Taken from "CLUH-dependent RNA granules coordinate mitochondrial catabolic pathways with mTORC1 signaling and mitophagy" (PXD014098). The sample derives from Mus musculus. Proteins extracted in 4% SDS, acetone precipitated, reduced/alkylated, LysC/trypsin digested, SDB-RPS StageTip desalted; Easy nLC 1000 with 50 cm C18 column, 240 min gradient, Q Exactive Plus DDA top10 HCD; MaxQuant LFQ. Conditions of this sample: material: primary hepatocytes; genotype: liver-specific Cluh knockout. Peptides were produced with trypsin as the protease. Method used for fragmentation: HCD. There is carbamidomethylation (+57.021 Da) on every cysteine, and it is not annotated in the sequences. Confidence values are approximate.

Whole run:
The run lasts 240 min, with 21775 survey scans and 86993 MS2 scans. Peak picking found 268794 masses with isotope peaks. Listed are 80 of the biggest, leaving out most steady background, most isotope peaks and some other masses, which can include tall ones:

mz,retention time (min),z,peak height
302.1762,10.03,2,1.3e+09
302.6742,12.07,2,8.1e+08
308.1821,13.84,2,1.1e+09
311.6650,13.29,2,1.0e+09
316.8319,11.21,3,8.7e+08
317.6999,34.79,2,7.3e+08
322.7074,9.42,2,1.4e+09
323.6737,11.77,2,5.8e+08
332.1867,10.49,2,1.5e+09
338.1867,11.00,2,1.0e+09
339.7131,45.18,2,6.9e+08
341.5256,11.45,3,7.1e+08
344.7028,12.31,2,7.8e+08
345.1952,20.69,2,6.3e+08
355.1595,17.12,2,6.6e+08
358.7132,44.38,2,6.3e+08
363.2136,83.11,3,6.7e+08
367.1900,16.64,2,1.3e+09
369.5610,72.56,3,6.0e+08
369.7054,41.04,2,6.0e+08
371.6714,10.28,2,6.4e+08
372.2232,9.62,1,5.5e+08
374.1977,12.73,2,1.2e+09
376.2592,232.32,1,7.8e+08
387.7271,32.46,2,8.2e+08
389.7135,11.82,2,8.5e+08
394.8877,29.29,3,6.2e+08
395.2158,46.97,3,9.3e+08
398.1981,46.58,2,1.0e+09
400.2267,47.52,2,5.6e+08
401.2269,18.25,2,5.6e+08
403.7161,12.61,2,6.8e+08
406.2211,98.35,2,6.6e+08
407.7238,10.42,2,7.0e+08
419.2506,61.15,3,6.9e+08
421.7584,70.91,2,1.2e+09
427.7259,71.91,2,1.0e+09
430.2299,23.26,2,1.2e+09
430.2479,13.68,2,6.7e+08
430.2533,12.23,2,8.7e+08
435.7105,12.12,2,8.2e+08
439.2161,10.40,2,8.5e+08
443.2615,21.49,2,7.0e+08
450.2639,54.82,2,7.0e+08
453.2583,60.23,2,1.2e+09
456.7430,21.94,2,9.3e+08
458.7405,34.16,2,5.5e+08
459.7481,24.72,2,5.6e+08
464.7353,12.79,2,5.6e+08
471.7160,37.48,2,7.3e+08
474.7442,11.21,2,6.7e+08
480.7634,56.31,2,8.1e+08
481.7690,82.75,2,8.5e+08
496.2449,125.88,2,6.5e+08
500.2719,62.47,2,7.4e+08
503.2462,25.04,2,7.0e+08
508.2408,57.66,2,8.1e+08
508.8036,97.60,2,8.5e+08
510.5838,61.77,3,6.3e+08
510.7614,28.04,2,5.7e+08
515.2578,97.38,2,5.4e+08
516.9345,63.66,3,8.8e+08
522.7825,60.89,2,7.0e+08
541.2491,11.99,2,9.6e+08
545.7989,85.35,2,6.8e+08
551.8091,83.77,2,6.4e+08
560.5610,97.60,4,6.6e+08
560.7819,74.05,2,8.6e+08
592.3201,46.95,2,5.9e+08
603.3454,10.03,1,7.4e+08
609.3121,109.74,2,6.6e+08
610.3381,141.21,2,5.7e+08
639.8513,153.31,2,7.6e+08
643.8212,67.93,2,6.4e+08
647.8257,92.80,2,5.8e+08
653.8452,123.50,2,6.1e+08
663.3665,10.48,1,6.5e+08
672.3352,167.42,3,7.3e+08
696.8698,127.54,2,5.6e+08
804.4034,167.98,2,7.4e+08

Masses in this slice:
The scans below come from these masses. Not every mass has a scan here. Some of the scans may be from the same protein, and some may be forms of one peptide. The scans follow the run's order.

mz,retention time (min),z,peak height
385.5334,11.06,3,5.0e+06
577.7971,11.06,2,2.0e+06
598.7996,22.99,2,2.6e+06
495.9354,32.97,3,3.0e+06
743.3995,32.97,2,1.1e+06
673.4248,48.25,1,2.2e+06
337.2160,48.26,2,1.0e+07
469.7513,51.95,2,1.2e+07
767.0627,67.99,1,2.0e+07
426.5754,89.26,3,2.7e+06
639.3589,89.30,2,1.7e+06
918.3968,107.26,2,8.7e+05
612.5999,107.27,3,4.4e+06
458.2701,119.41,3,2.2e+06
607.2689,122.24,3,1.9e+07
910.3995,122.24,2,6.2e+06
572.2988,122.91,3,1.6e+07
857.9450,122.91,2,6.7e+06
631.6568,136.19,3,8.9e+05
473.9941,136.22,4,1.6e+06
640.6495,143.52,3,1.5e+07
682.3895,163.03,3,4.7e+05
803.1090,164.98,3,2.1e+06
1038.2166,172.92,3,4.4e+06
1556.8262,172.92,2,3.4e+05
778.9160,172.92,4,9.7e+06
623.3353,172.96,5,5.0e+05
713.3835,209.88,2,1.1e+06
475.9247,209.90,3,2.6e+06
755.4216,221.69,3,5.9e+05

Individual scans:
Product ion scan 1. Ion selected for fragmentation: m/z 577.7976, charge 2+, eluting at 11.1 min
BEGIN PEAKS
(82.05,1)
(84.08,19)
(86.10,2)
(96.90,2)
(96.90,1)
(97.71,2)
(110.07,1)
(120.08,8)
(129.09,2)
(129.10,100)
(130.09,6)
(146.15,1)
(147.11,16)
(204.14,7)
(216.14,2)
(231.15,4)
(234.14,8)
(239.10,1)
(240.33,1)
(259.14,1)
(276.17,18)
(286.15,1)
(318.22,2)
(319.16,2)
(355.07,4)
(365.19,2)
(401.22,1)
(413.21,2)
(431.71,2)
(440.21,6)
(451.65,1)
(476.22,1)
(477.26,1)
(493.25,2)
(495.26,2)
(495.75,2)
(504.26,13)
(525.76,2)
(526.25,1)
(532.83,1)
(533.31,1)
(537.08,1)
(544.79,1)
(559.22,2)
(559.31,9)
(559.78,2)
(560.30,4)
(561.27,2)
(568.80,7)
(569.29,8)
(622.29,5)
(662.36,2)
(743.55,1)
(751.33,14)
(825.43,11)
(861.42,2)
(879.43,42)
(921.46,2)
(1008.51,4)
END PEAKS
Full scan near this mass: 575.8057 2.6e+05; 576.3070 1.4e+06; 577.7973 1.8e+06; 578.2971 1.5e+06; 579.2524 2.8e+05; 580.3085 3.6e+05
Fragment annotation: 84.08 K-NH3 immonium | 120.08 F immonium | 129.10 y1-H2O | 130.09 y1-NH3 | 147.11 y1 | 216.14 y2-H2O | 234.14 y2 | 259.14 b2-NH3 | 276.17 b2 | 365.19 y3 | 431.71 y7-NH3++ | 440.21 y7++ | 476.22 y4-NH3 | 493.25 y4 | 495.26 y8-H2O++ | 495.75 y8-NH3++ | 504.26 y8++ | 533.31 b4 | 568.80 parent-H2O++ | 569.29 parent-NH3++ | 622.29 y5 | 662.36 b5 | 751.33 y6 | 861.42 y7-H2O | 879.43 y7 | 921.46 b7
Interpretation: FKKEEQMSK [almost certain, 99%]
From: Acyl-coenzyme A thioesterase THEM4 (Them4, Q3UUI3)

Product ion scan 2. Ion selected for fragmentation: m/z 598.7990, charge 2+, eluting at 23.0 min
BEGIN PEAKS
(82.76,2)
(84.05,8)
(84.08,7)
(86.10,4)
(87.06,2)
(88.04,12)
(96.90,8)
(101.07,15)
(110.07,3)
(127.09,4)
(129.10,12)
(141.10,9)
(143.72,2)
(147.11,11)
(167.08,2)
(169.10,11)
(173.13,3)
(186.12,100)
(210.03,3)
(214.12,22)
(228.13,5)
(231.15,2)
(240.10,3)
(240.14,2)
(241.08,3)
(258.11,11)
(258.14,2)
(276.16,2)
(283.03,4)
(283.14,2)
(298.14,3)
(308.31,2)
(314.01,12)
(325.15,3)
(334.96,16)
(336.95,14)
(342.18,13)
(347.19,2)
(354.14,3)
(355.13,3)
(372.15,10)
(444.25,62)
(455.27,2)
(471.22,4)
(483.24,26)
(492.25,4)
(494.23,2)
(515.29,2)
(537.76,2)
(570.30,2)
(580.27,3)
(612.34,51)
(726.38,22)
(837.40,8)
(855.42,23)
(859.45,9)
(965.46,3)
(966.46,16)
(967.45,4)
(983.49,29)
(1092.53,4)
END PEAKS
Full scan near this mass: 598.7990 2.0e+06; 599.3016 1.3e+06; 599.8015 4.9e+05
Fragment annotation: 84.05 E-H2O immonium | 84.08 K-NH3 immonium | 87.06 a1 | 101.07 Q immonium | 129.10 y1-H2O | 141.10 internal-PA-CO | 147.11 y1 | 169.10 internal-PA | 186.12 a2 | 214.12 b2 | 228.13 internal-VQ | 240.10 internal-QE-H2O | 240.14 internal-APA | 258.11 internal-QE | 258.14 y5++ | 276.16 y2 | 283.14 internal-NPA | 298.14 internal-PAE | 325.15 b3-NH3 | 342.18 b3 | 347.19 y3 | 354.14 internal-QEN-H2O | 372.15 internal-QEN | 444.25 y4 | 471.22 b4 | 483.24 y9-H2O++ | 492.25 y9++ | 515.29 y5 | 612.34 y6 | 726.38 y7 | 837.40 y8-H2O | 855.42 y8 | 965.46 y9-H2O | 966.46 y9-NH3 | 983.49 y9
Interpretation: NVQENPAPAEK [almost certain, 99%]
From: Zinc phosphodiesterase ELAC protein 2 (Elac2, Q80Y81)

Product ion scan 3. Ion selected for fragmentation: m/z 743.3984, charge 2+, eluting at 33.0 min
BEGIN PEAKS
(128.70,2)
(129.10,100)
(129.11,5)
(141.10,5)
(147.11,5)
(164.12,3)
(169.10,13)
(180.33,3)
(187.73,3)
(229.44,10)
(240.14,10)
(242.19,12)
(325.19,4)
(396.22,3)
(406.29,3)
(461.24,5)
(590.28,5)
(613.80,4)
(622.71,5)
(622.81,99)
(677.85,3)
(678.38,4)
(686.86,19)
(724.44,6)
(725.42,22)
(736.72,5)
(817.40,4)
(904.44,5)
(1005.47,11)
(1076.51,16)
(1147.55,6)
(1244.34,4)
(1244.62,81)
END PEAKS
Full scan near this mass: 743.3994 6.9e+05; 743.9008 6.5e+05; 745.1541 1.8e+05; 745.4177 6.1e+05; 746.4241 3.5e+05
Fragment annotation: 129.10 y1-H2O | 141.10 internal-PA-CO | 147.11 y1 | 169.10 internal-PA | 240.14 internal-PAA | 242.19 b2 | 461.24 y5 | 590.28 y6 | 613.80 y13-H2O++ | 622.81 y13++ | 677.85 y14-H2O++ | 686.86 y14++ | 817.40 y8 | 904.44 y9 | 1005.47 y10 | 1076.51 y11 | 1147.55 y12 | 1244.62 y13
Interpretation: IKPAATSQVEGAGEK [almost certain, 99%]
From: Zinc finger protein 512 (Znf512, Q69Z99)

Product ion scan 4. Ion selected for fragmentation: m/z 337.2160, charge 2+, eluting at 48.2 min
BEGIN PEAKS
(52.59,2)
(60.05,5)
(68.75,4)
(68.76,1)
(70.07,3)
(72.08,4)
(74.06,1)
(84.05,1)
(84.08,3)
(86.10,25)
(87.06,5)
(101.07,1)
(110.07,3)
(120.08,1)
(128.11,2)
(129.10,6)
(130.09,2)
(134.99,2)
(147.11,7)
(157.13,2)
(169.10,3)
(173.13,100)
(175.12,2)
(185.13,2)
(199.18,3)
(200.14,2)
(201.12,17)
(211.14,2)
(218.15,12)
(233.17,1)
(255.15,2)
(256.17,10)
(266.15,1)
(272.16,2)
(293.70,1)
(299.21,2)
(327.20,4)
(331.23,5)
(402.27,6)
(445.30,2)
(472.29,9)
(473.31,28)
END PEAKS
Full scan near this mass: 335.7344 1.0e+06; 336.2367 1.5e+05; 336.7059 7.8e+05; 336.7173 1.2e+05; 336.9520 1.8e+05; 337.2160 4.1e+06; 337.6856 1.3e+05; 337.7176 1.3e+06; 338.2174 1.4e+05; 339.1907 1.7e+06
Fragment annotation: 60.05 a1 | 84.08 K-NH3 immonium | 86.10 L/I immonium | 129.10 y1-H2O | 130.09 y1-NH3 | 147.11 y1 | 157.13 internal-LA-CO | 173.13 a2 | 185.13 internal-LA | 200.14 y2-H2O | 201.12 b2 | 218.15 y2 | 256.17 internal-LAA | 272.16 b3 | 293.70 y6++ | 327.20 internal-AALA | 331.23 y3 | 402.27 y4 | 473.31 y5
Interpretation: SLAALAK [almost certain, 99%]
From: Large ribosomal subunit protein bL20m (Mrpl20, Q9CQL4)

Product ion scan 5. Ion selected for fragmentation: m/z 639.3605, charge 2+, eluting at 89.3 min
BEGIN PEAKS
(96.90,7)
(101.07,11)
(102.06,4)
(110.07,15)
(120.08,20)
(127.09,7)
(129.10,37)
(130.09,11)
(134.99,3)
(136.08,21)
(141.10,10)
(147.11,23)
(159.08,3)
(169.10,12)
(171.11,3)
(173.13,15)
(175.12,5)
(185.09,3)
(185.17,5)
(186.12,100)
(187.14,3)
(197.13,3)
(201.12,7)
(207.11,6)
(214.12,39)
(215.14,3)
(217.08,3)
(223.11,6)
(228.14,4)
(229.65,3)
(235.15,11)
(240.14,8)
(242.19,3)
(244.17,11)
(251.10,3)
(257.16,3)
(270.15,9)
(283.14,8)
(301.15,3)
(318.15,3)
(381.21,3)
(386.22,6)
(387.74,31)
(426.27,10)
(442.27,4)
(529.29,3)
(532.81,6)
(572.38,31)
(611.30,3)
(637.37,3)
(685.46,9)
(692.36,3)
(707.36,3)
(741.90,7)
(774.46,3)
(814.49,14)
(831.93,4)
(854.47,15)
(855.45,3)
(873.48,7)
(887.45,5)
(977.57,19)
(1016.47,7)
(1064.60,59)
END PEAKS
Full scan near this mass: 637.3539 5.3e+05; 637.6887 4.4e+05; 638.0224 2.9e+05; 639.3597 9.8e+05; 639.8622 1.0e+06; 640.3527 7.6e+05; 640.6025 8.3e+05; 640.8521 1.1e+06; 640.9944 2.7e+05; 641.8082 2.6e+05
Fragment annotation: 102.06 E immonium | 129.10 y1-H2O | 130.09 y1-NH3 | 136.08 Y immonium | 147.11 y1 | 173.13 internal-SL-CO | 185.09 internal-PS | 186.12 a2 | 201.12 internal-SL | 214.12 b2 | 223.11 internal-SY-CO | 242.19 internal-LK | 251.10 internal-SY | 283.14 b3-H2O | 301.15 b3 | 426.27 internal-PSLK | 532.81 y9++ | 572.38 y5 | 685.46 y6 | 977.57 y8 | 1064.60 y9
Interpretation: NVSYEIPSLKK [almost certain, 99%]
From: CDK5 regulatory subunit-associated protein 3 (Cdk5rap3, Q99LM2)

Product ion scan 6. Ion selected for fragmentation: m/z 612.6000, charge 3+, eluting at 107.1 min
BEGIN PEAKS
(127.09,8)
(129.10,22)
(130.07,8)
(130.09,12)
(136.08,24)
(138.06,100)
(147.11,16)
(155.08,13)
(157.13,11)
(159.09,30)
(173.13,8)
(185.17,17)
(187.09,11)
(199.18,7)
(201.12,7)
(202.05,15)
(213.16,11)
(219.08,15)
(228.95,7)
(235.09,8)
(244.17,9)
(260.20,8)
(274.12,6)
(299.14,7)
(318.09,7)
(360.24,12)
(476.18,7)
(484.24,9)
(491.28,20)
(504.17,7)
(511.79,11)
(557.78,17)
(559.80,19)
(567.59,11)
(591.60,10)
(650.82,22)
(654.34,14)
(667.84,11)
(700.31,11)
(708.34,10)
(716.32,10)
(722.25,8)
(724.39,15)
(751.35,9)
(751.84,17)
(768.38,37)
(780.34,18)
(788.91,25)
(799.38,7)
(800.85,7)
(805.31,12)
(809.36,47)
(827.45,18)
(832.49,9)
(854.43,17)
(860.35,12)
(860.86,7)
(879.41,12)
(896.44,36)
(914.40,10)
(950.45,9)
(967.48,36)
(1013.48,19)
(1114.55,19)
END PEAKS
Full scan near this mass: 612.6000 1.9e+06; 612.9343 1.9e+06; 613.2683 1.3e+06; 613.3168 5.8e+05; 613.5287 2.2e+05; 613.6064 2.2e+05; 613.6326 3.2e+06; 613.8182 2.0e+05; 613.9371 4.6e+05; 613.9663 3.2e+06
Fragment annotation: 129.10 y1-H2O | 130.09 y1-NH3 | 136.08 Y immonium | 147.11 y1 | 155.08 b2-CH4SO | 159.09 W immonium | 219.08 b2 | 318.09 internal-DSD | 360.24 y3 | 484.24 y8++ | 491.28 y4 | 504.17 internal-DSDW | 557.78 y9++ | 650.82 y10++ | 654.34 y5 | 708.34 y11++ | 722.25 b6 | 751.35 y6-NH3 | 751.84 y12++ | 768.38 y6 | 800.85 y13-NH3++ | 809.36 y13++ | 879.41 y7-NH3 | 896.44 y7 | 950.45 y8-NH3 | 967.48 y8 | 1114.55 y9
Interpretation: AM[+15.9949]DSDWFAQNYMGRK [almost certain, 99%]
From: Trifunctional enzyme subunit beta, mitochondrial (Hadhb, Q99JY0)

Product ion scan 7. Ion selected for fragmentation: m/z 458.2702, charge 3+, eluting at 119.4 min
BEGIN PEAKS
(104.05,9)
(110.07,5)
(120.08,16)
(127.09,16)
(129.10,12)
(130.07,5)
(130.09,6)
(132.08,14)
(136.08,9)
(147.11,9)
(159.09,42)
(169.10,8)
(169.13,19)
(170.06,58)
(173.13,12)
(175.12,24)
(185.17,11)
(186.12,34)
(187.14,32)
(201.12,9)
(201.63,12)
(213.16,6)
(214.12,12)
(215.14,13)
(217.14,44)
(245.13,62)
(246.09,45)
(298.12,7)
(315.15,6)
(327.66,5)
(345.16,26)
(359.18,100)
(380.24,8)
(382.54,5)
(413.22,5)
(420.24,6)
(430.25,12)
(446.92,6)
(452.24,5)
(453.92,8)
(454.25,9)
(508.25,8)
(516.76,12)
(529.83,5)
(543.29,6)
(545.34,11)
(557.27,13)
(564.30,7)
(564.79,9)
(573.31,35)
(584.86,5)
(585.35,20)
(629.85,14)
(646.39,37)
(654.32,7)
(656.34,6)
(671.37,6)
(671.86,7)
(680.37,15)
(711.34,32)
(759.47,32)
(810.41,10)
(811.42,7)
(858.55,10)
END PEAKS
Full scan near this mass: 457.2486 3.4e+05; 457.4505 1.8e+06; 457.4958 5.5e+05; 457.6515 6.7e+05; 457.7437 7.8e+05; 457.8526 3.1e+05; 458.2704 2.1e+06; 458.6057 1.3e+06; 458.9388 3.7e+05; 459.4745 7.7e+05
Fragment annotation: 129.10 y1-H2O | 130.09 y1-NH3 | 147.11 y1 | 159.09 W immonium | 298.12 b2-NH3 | 315.15 b2 | 380.24 y6++ | 529.83 y9++ | 545.34 y4 | 584.86 y10-H2O++ | 585.35 y10-NH3++ | 646.39 y5 | 759.47 y6 | 858.55 y7
Interpretation: WQSLVLTIREK [almost certain, 99%]
From: CDK5 regulatory subunit-associated protein 3 (Cdk5rap3, Q99LM2)

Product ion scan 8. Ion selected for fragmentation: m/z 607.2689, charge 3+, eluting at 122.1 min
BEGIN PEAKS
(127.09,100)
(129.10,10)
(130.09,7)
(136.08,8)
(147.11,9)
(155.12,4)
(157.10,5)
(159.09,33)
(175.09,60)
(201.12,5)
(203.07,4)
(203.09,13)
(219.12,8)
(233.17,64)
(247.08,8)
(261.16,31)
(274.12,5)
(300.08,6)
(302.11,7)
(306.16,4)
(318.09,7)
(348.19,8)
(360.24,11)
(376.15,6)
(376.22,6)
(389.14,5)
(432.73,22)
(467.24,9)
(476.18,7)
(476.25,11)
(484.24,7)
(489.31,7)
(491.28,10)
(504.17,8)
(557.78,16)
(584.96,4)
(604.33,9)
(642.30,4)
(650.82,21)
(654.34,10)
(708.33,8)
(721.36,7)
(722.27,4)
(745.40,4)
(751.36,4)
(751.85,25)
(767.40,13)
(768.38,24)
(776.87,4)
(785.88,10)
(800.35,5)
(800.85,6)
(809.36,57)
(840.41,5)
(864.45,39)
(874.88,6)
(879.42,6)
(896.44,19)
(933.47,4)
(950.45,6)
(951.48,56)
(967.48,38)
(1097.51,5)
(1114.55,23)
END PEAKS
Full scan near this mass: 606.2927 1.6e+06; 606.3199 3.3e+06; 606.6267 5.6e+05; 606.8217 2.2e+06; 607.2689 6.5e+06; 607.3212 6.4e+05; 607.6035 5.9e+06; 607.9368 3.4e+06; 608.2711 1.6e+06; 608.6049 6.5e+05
Against scan 6, the neutral mass is about 15.99 Da lighter. Recurring here: that scan's y8, y8++, y9, y9++, y10++, y11++, y12++ and y13++. Moved by the same mass: scan 6's b2 to 203.09.
Fragment annotation: 129.10 y1-H2O | 130.09 y1-NH3 | 136.08 Y immonium | 147.11 y1 | 159.09 W immonium | 175.09 a2 | 203.07 internal-DS | 203.09 b2 | 247.08 internal-MD | 274.12 internal-DW-CO | 300.08 internal-DSD-H2O | 302.11 internal-DW | 318.09 internal-DSD | 360.24 y3 | 389.14 internal-SDW | 484.24 y8++ | 491.28 y4 | 504.17 internal-DSDW | 557.78 y9++ | 642.30 y10-NH3++ | 650.82 y10++ | 654.34 y5 | 708.33 y11++ | 751.36 y6-NH3 | 751.85 y12++ | 768.38 y6 | 800.35 y13-H2O++ | 800.85 y13-NH3++ | 809.36 y13++ | 874.88 y14++ | 879.42 y7-NH3 | 896.44 y7 | 950.45 y8-NH3 | 967.48 y8 | 1114.55 y9
Interpretation: AMDSDWFAQNYMGRK [almost certain, 99%]
From: Trifunctional enzyme subunit beta, mitochondrial (Hadhb, Q99JY0)

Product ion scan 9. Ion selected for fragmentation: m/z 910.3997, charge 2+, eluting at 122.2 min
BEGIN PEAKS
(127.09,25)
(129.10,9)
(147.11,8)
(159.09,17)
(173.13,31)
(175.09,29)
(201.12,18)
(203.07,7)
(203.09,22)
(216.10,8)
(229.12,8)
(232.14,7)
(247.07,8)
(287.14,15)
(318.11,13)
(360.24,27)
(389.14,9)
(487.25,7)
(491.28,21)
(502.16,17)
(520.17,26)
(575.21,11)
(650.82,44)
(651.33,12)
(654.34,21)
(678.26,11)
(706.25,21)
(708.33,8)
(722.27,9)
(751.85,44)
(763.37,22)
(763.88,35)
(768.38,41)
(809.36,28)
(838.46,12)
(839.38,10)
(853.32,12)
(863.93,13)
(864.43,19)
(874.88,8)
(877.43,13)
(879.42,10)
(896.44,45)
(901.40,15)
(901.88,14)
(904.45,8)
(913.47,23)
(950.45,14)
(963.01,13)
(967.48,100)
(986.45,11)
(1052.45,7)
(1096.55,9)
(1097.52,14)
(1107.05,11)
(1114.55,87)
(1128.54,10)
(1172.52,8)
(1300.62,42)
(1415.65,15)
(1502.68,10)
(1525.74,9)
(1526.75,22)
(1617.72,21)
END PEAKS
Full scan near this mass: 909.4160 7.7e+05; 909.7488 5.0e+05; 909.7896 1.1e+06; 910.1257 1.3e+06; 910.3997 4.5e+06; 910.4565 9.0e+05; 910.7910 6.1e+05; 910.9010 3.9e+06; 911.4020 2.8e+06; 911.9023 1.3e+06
Same neutral mass as scan 8, in a different charge state and at about the same time. Shared peaks include that scan's y7, y8, y9, y10++, y11++, y12++, y13++ and y14++.
Fragment annotation: 129.10 y1-H2O | 147.11 y1 | 159.09 W immonium | 175.09 a2 | 203.07 internal-DS | 203.09 b2 | 247.07 internal-MD | 318.11 b3 | 360.24 y3 | 491.28 y4 | 502.16 b5-H2O | 520.17 b5 | 650.82 y10++ | 654.34 y5 | 678.26 a6 | 706.25 b6 | 708.33 y11++ | 751.85 y12++ | 768.38 y6 | 809.36 y13++ | 853.32 b7 | 874.88 y14++ | 879.42 y7-NH3 | 896.44 y7 | 901.40 parent-H2O++ | 901.88 parent-NH3++ | 950.45 y8-NH3 | 967.48 y8 | 1097.52 y9-NH3 | 1114.55 y9 | 1300.62 y10 | 1415.65 y11 | 1502.68 y12 | 1617.72 y13
Interpretation: AMDSDWFAQNYMGRK [almost certain, 99%]
From: Trifunctional enzyme subunit beta, mitochondrial (Hadhb, Q99JY0)

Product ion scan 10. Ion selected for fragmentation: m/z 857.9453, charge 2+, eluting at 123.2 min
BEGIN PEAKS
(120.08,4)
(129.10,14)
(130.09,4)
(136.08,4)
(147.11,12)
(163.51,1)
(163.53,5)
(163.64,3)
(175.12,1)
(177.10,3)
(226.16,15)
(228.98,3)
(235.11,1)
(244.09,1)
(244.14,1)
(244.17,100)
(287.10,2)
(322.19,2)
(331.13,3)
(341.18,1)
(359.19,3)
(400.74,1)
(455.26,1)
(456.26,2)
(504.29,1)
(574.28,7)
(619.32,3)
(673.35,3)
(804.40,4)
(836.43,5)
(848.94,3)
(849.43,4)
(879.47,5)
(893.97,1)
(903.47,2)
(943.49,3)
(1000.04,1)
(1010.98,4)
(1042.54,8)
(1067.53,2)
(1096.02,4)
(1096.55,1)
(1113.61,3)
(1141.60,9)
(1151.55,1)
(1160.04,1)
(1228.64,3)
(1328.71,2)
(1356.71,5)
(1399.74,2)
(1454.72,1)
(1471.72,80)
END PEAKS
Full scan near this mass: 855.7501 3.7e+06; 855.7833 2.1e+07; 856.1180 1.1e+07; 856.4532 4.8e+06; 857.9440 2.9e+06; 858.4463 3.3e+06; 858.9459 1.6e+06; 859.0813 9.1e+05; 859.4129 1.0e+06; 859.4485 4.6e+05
Fragment annotation: 120.08 F immonium | 129.10 y1-H2O | 130.09 y1-NH3 | 136.08 Y immonium | 147.11 y1 | 226.16 y2-H2O | 235.11 b2 | 244.09 internal-QD | 244.17 y2 | 331.13 internal-SQD | 341.18 y3-H2O | 359.19 y3 | 504.29 b4 | 574.28 y5 | 619.32 b5 | 673.35 y6 | 848.94 parent-H2O++ | 849.43 parent-NH3++ | 879.47 b7 | 1042.54 b8 | 1113.61 a9 | 1141.60 b9 | 1228.64 b10 | 1328.71 a11 | 1356.71 b11 | 1471.72 b12
Interpretation: AYLRDFIYVSQDPK [almost certain, 99%]
From: Trifunctional enzyme subunit beta, mitochondrial (Hadhb, Q99JY0)

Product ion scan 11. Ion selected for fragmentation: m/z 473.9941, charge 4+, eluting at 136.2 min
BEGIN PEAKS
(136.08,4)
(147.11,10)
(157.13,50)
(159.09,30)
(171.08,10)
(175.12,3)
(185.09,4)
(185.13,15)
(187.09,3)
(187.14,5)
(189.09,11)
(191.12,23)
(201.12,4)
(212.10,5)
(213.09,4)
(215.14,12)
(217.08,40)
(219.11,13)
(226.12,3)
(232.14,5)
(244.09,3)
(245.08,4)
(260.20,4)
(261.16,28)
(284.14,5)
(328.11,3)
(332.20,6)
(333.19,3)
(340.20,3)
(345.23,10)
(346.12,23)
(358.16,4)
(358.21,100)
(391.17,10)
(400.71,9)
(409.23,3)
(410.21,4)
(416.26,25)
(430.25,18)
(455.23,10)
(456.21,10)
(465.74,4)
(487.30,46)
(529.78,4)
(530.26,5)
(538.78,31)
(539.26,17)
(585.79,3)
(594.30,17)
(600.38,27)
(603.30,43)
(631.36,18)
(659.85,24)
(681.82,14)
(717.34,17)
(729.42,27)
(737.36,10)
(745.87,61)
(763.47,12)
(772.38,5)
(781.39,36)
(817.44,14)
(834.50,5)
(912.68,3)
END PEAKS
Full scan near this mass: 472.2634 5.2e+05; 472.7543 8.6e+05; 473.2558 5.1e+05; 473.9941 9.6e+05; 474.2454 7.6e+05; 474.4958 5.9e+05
Fragment annotation: 147.11 y1 | 157.13 a2 | 185.13 b2 | 244.09 internal-AGD | 332.20 b3 | 358.16 internal-DIE | 529.78 y8-H2O++ | 530.26 y8-NH3++ | 538.78 y8++ | 594.30 y9-H2O++ | 603.30 y9++ | 659.85 y10++ | 737.36 y12-NH3++ | 745.87 y12++ | 772.38 y13-H2O++ | 781.39 y13++
Interpretation: ALFAGDIEEMVERREK [almost certain, 99%]
From: Zinc phosphodiesterase ELAC protein 2 (Elac2, Q80Y81)

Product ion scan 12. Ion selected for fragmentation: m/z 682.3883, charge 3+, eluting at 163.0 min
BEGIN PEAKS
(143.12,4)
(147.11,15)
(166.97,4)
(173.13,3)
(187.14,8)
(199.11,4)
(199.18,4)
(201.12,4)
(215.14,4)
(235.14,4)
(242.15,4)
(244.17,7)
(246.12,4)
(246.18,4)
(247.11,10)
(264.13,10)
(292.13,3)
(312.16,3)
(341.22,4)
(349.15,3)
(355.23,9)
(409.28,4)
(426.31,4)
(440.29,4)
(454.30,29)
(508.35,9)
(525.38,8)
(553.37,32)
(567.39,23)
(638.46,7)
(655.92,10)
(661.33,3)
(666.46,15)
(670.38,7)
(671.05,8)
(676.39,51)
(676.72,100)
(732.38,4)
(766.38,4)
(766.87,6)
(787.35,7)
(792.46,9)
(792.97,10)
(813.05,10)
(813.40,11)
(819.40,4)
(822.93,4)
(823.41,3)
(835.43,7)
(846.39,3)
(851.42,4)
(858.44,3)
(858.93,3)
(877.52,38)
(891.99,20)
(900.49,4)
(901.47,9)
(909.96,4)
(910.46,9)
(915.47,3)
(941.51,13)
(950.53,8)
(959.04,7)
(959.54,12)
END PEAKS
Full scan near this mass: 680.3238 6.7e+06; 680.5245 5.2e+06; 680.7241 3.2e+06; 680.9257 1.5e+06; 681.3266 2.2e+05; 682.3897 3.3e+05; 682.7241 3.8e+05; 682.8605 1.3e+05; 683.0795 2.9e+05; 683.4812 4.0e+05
Fragment annotation: 147.11 y1 | 187.14 internal-IT-CO | 215.14 internal-IT | 246.18 y2 | 264.13 a2 | 292.13 b2 | 349.15 b3 | 655.92 y11++ | 676.39 parent-H2O+++ | 676.72 parent-NH3+++ | 792.46 y14++ | 792.97 y14++ 13C | 835.43 b15-NH3++ | 877.52 y16++ | 891.99 b16-NH3++ | 900.49 b16++ | 941.51 b17-NH3++ | 950.53 y17-NH3++ | 959.04 y17++ | 959.54 y17++ 13C
Interpretation: QYGITGDNVRRELLALVK [highly likely, 90%]
From: CDK5 regulatory subunit-associated protein 3 (Cdk5rap3, Q99LM2)

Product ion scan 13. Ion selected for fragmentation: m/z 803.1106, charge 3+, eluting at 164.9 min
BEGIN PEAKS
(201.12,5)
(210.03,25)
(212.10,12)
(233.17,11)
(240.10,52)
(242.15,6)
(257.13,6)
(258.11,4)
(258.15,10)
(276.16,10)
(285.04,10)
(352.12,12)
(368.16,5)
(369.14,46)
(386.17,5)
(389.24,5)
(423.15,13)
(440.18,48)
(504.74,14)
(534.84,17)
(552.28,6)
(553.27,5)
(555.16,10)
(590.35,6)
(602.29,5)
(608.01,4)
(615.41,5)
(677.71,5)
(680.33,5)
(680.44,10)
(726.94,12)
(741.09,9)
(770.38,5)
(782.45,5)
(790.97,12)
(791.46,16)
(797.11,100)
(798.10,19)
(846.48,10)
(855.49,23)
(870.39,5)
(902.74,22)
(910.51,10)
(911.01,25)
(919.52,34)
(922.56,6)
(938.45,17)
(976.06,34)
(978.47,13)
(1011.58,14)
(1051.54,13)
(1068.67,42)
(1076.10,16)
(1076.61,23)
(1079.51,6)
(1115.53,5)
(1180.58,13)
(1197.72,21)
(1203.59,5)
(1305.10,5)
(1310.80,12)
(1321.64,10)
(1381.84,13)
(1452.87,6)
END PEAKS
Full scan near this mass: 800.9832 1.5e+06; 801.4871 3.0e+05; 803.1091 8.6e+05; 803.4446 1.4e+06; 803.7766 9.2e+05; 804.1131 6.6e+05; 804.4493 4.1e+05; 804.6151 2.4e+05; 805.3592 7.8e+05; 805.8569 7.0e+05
Fragment annotation: 240.10 b2-NH3 | 242.15 internal-LQ | 257.13 b2 | 258.11 internal-QE | 258.15 y2-H2O | 276.16 y2 | 368.16 b3-H2O | 369.14 b3-NH3 | 386.17 b3 | 389.24 y3 | 440.18 b4-NH3 | 534.84 y9++ | 552.28 b5-H2O | 590.35 y10-H2O++ | 615.41 y5 | 680.33 b6-H2O | 680.44 internal-PKLDLL | 726.94 y13++ | 782.45 y14-NH3++ | 790.97 y14++ | 791.46 y14++ 13C | 797.11 parent-H2O+++ | 846.48 y15-H2O++ | 855.49 y15++ | 910.51 y16-H2O++ | 911.01 y16-NH3++ | 919.52 y16++ | 976.06 y17++ | 1011.58 y18++ | 1068.67 y9 | 1076.10 y19++ | 1076.61 y19++ 13C | 1079.51 b10-H2O | 1197.72 y10 | 1310.80 y11 | 1321.64 b12-H2O | 1381.84 y12 | 1452.87 y13
Interpretation: QQEALQEQAALEPKLDLLLEK [almost certain, 99%]
From: CDK5 regulatory subunit-associated protein 3 (Cdk5rap3, Q99LM2)

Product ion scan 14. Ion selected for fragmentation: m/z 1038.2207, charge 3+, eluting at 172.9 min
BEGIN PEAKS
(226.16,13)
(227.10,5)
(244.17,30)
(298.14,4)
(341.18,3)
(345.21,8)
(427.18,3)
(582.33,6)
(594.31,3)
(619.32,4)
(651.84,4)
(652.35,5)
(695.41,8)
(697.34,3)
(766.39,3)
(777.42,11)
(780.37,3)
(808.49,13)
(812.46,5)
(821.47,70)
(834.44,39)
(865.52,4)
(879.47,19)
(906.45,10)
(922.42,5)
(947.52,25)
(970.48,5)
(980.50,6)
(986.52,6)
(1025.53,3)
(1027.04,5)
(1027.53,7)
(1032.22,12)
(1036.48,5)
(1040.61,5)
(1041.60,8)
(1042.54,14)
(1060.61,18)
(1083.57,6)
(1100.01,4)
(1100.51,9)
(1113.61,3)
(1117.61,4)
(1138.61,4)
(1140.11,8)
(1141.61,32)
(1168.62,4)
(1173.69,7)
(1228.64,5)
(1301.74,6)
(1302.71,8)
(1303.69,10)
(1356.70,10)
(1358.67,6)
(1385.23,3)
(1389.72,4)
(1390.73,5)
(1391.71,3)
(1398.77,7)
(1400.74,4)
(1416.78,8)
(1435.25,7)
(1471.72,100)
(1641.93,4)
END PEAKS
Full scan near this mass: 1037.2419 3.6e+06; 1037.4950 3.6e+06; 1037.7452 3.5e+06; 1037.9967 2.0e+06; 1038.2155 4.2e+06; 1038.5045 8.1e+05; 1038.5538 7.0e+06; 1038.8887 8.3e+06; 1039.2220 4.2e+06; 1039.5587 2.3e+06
Against scan 10, this peptide measures about 1397.76 Da heavier. Shared peaks include that scan's b5, b7, b8, b9, b10, b11, b12 and y2.
Fragment annotation: 226.16 y2-H2O | 244.17 y2 | 341.18 internal-DPK | 345.21 y3 | 582.33 internal-PKDQL | 619.32 b5 | 695.41 internal-PKDQLL | 766.39 b6 | 777.42 y7 | 812.46 y15-H2O++ | 821.47 y15++ | 834.44 y8 | 879.47 b7 | 906.45 b15++ | 947.52 y9 | 970.48 b16++ | 986.52 y18++ | 1032.22 parent-H2O+++ | 1042.54 b8 | 1060.61 y10 | 1083.57 b18++ | 1113.61 a9 | 1140.11 b19++ | 1141.61 b9 | 1168.62 b20++ | 1173.69 y11 | 1228.64 b10 | 1301.74 y12 | 1356.70 b11 | 1398.77 y13-H2O | 1416.78 y13 | 1435.25 b25++ | 1471.72 b12 | 1641.93 y15
Interpretation: AYLRDFIYVSQDPKDQLLLGPTYATPK [almost certain, 99%]
From: Trifunctional enzyme subunit beta, mitochondrial (Hadhb, Q99JY0)

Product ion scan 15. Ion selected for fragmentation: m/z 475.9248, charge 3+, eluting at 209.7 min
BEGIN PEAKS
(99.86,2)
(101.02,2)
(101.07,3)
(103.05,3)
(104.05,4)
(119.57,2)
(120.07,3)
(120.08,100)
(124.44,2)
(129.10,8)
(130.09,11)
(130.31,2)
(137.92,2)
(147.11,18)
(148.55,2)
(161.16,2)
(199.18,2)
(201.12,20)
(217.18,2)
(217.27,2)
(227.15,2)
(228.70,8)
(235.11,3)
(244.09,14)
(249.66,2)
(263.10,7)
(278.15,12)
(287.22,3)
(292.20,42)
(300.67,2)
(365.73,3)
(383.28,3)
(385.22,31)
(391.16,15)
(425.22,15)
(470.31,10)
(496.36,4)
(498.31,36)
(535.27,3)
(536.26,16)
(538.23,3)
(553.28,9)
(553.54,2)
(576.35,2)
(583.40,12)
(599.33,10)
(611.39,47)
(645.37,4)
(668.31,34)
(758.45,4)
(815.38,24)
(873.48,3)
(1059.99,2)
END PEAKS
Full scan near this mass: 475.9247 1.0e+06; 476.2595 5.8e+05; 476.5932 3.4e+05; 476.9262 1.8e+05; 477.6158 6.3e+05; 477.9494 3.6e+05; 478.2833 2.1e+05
Fragment annotation: 101.07 Q immonium | 104.05 M immonium | 120.08 F immonium | 129.10 y1-H2O | 130.09 y1-NH3 | 147.11 y1 | 201.12 a2 | 235.11 internal-FD-CO | 244.09 internal-DQ | 249.66 b4++ | 263.10 internal-FD | 278.15 y2 | 383.28 internal-LRL | 385.22 b3 | 391.16 internal-FDQ | 425.22 y3 | 470.31 a4 | 496.36 internal-LRLL | 498.31 b4 | 535.27 y4-H2O | 536.26 y4-NH3 | 538.23 internal-FDQF | 553.28 y4 | 583.40 a5 | 599.33 y9++ | 611.39 b5 | 668.31 y5 | 758.45 b6 | 815.38 y6 | 873.48 b7
Interpretation: DLRLLFDQFMK [almost certain, 99%]
From: Acyl-coenzyme A thioesterase THEM4 (Them4, Q3UUI3)

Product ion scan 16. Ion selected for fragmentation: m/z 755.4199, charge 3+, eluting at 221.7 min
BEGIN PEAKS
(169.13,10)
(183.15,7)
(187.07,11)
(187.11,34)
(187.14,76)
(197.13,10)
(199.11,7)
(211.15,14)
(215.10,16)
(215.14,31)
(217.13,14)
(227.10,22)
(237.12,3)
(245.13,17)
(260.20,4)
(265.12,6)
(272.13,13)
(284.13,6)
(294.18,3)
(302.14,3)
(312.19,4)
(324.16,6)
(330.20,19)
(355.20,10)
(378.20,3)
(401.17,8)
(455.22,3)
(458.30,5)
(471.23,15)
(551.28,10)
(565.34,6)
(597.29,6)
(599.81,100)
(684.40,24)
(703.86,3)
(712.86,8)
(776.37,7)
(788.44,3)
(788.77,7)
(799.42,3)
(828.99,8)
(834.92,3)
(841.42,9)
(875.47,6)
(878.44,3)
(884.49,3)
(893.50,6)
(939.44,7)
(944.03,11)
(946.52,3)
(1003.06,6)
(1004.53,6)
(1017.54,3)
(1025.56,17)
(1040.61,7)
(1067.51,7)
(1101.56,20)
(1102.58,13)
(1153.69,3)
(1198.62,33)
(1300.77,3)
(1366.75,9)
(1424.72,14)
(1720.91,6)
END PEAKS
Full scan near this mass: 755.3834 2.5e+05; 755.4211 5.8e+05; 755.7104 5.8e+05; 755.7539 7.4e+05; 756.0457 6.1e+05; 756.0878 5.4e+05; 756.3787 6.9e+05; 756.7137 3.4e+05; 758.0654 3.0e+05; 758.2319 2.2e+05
Fragment annotation: 187.14 a2 | 197.13 b2-H2O | 215.14 b2 | 284.13 internal-TEA-H2O | 302.14 internal-TEA | 312.19 y3-H2O | 330.20 y3 | 355.20 internal-PEK | 378.20 b3 | 455.22 internal-LDPE | 458.30 y4 | 565.34 internal-PEKPL | 684.40 y6 | 799.42 y7 | 828.99 y15++ | 893.50 y16++ | 944.03 y17++ | 1025.56 y18++ | 1040.61 y9 | 1153.69 y10 | 1300.77 y11
Interpretation: TLYTEATALFIKLDPEKPLT [almost certain, 99%]
From: Acyl-coenzyme A thioesterase THEM4 (Them4, Q3UUI3)
Likely co-fragmented peptide: DVGEPVPFPEPPESFAFYIK (3+, m/z 755.71): 215.10 b2 | 260.20 y2 | 272.13 b3 | 401.17 b4 | 597.29 b6 | 788.44 y6 | 841.42 b8 | 875.47 y7 | 1067.51 b10 | 1101.56 y9 | 1198.62 y10 | 1424.72 y12

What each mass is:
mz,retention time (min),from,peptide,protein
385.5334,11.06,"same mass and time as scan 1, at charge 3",FKKEEQMSK,Them4
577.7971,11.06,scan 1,FKKEEQMSK,Them4
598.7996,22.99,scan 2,NVQENPAPAEK,Elac2
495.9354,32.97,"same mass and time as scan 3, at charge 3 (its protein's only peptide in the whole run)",IKPAATSQVEGAGEK,Znf512 (rests on one peptide)
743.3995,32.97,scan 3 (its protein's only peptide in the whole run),IKPAATSQVEGAGEK,Znf512 (rests on one peptide)
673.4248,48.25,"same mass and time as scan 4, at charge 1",SLAALAK,Mrpl20
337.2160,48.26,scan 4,SLAALAK,Mrpl20
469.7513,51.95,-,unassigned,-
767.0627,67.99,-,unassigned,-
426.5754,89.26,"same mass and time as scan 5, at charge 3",NVSYEIPSLKK,Cdk5rap3
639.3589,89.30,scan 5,NVSYEIPSLKK,Cdk5rap3
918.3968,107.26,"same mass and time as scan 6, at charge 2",AM[+15.9949]DSDWFAQNYMGRK,Hadhb
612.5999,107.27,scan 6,AM[+15.9949]DSDWFAQNYMGRK,Hadhb
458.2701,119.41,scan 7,WQSLVLTIREK,Cdk5rap3
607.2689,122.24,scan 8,AMDSDWFAQNYMGRK,Hadhb
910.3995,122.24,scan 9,AMDSDWFAQNYMGRK,Hadhb
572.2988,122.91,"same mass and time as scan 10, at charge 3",AYLRDFIYVSQDPK,Hadhb
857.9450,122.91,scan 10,AYLRDFIYVSQDPK,Hadhb
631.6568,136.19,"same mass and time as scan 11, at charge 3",ALFAGDIEEMVERREK,Elac2
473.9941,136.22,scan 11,ALFAGDIEEMVERREK,Elac2
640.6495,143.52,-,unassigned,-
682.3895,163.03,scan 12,QYGITGDNVRRELLALVK,Cdk5rap3
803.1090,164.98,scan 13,QQEALQEQAALEPKLDLLLEK,Cdk5rap3
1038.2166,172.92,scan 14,AYLRDFIYVSQDPKDQLLLGPTYATPK,Hadhb
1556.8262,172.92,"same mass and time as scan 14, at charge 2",AYLRDFIYVSQDPKDQLLLGPTYATPK,Hadhb
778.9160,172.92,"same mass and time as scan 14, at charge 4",AYLRDFIYVSQDPKDQLLLGPTYATPK,Hadhb
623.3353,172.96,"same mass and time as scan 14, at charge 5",AYLRDFIYVSQDPKDQLLLGPTYATPK,Hadhb
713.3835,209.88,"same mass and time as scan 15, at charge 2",DLRLLFDQFMK,Them4
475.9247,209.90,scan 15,DLRLLFDQFMK,Them4
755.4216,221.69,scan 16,TLYTEATALFIKLDPEKPLT,Them4

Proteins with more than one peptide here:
- Scans 1, 15 and 16: 3 peptides of Acyl-coenzyme A thioesterase THEM4 (Them4, Q3UUI3). These scans cover residues 47-57, 90-98 and 211-230 of its 230 residues.
- Scans 2 and 11: 2 peptides of Zinc phosphodiesterase ELAC protein 2 (Elac2, Q80Y81). These scans cover residues 462-472 and 765-780 of its 831 residues.
- Scans 5, 7, 12 and 13: 4 peptides of CDK5 regulatory subunit-associated protein 3 (Cdk5rap3, Q99LM2). These scans cover residues 30-40, 121-131, 167-184 and 455-475 of its 503 residues.
- Scans 6, 8, 9, 10 and 14: 3 peptides of Trifunctional enzyme subunit beta, mitochondrial (Hadhb, Q99JY0). These scans cover residues 336-362 and 393-407 of its 475 residues.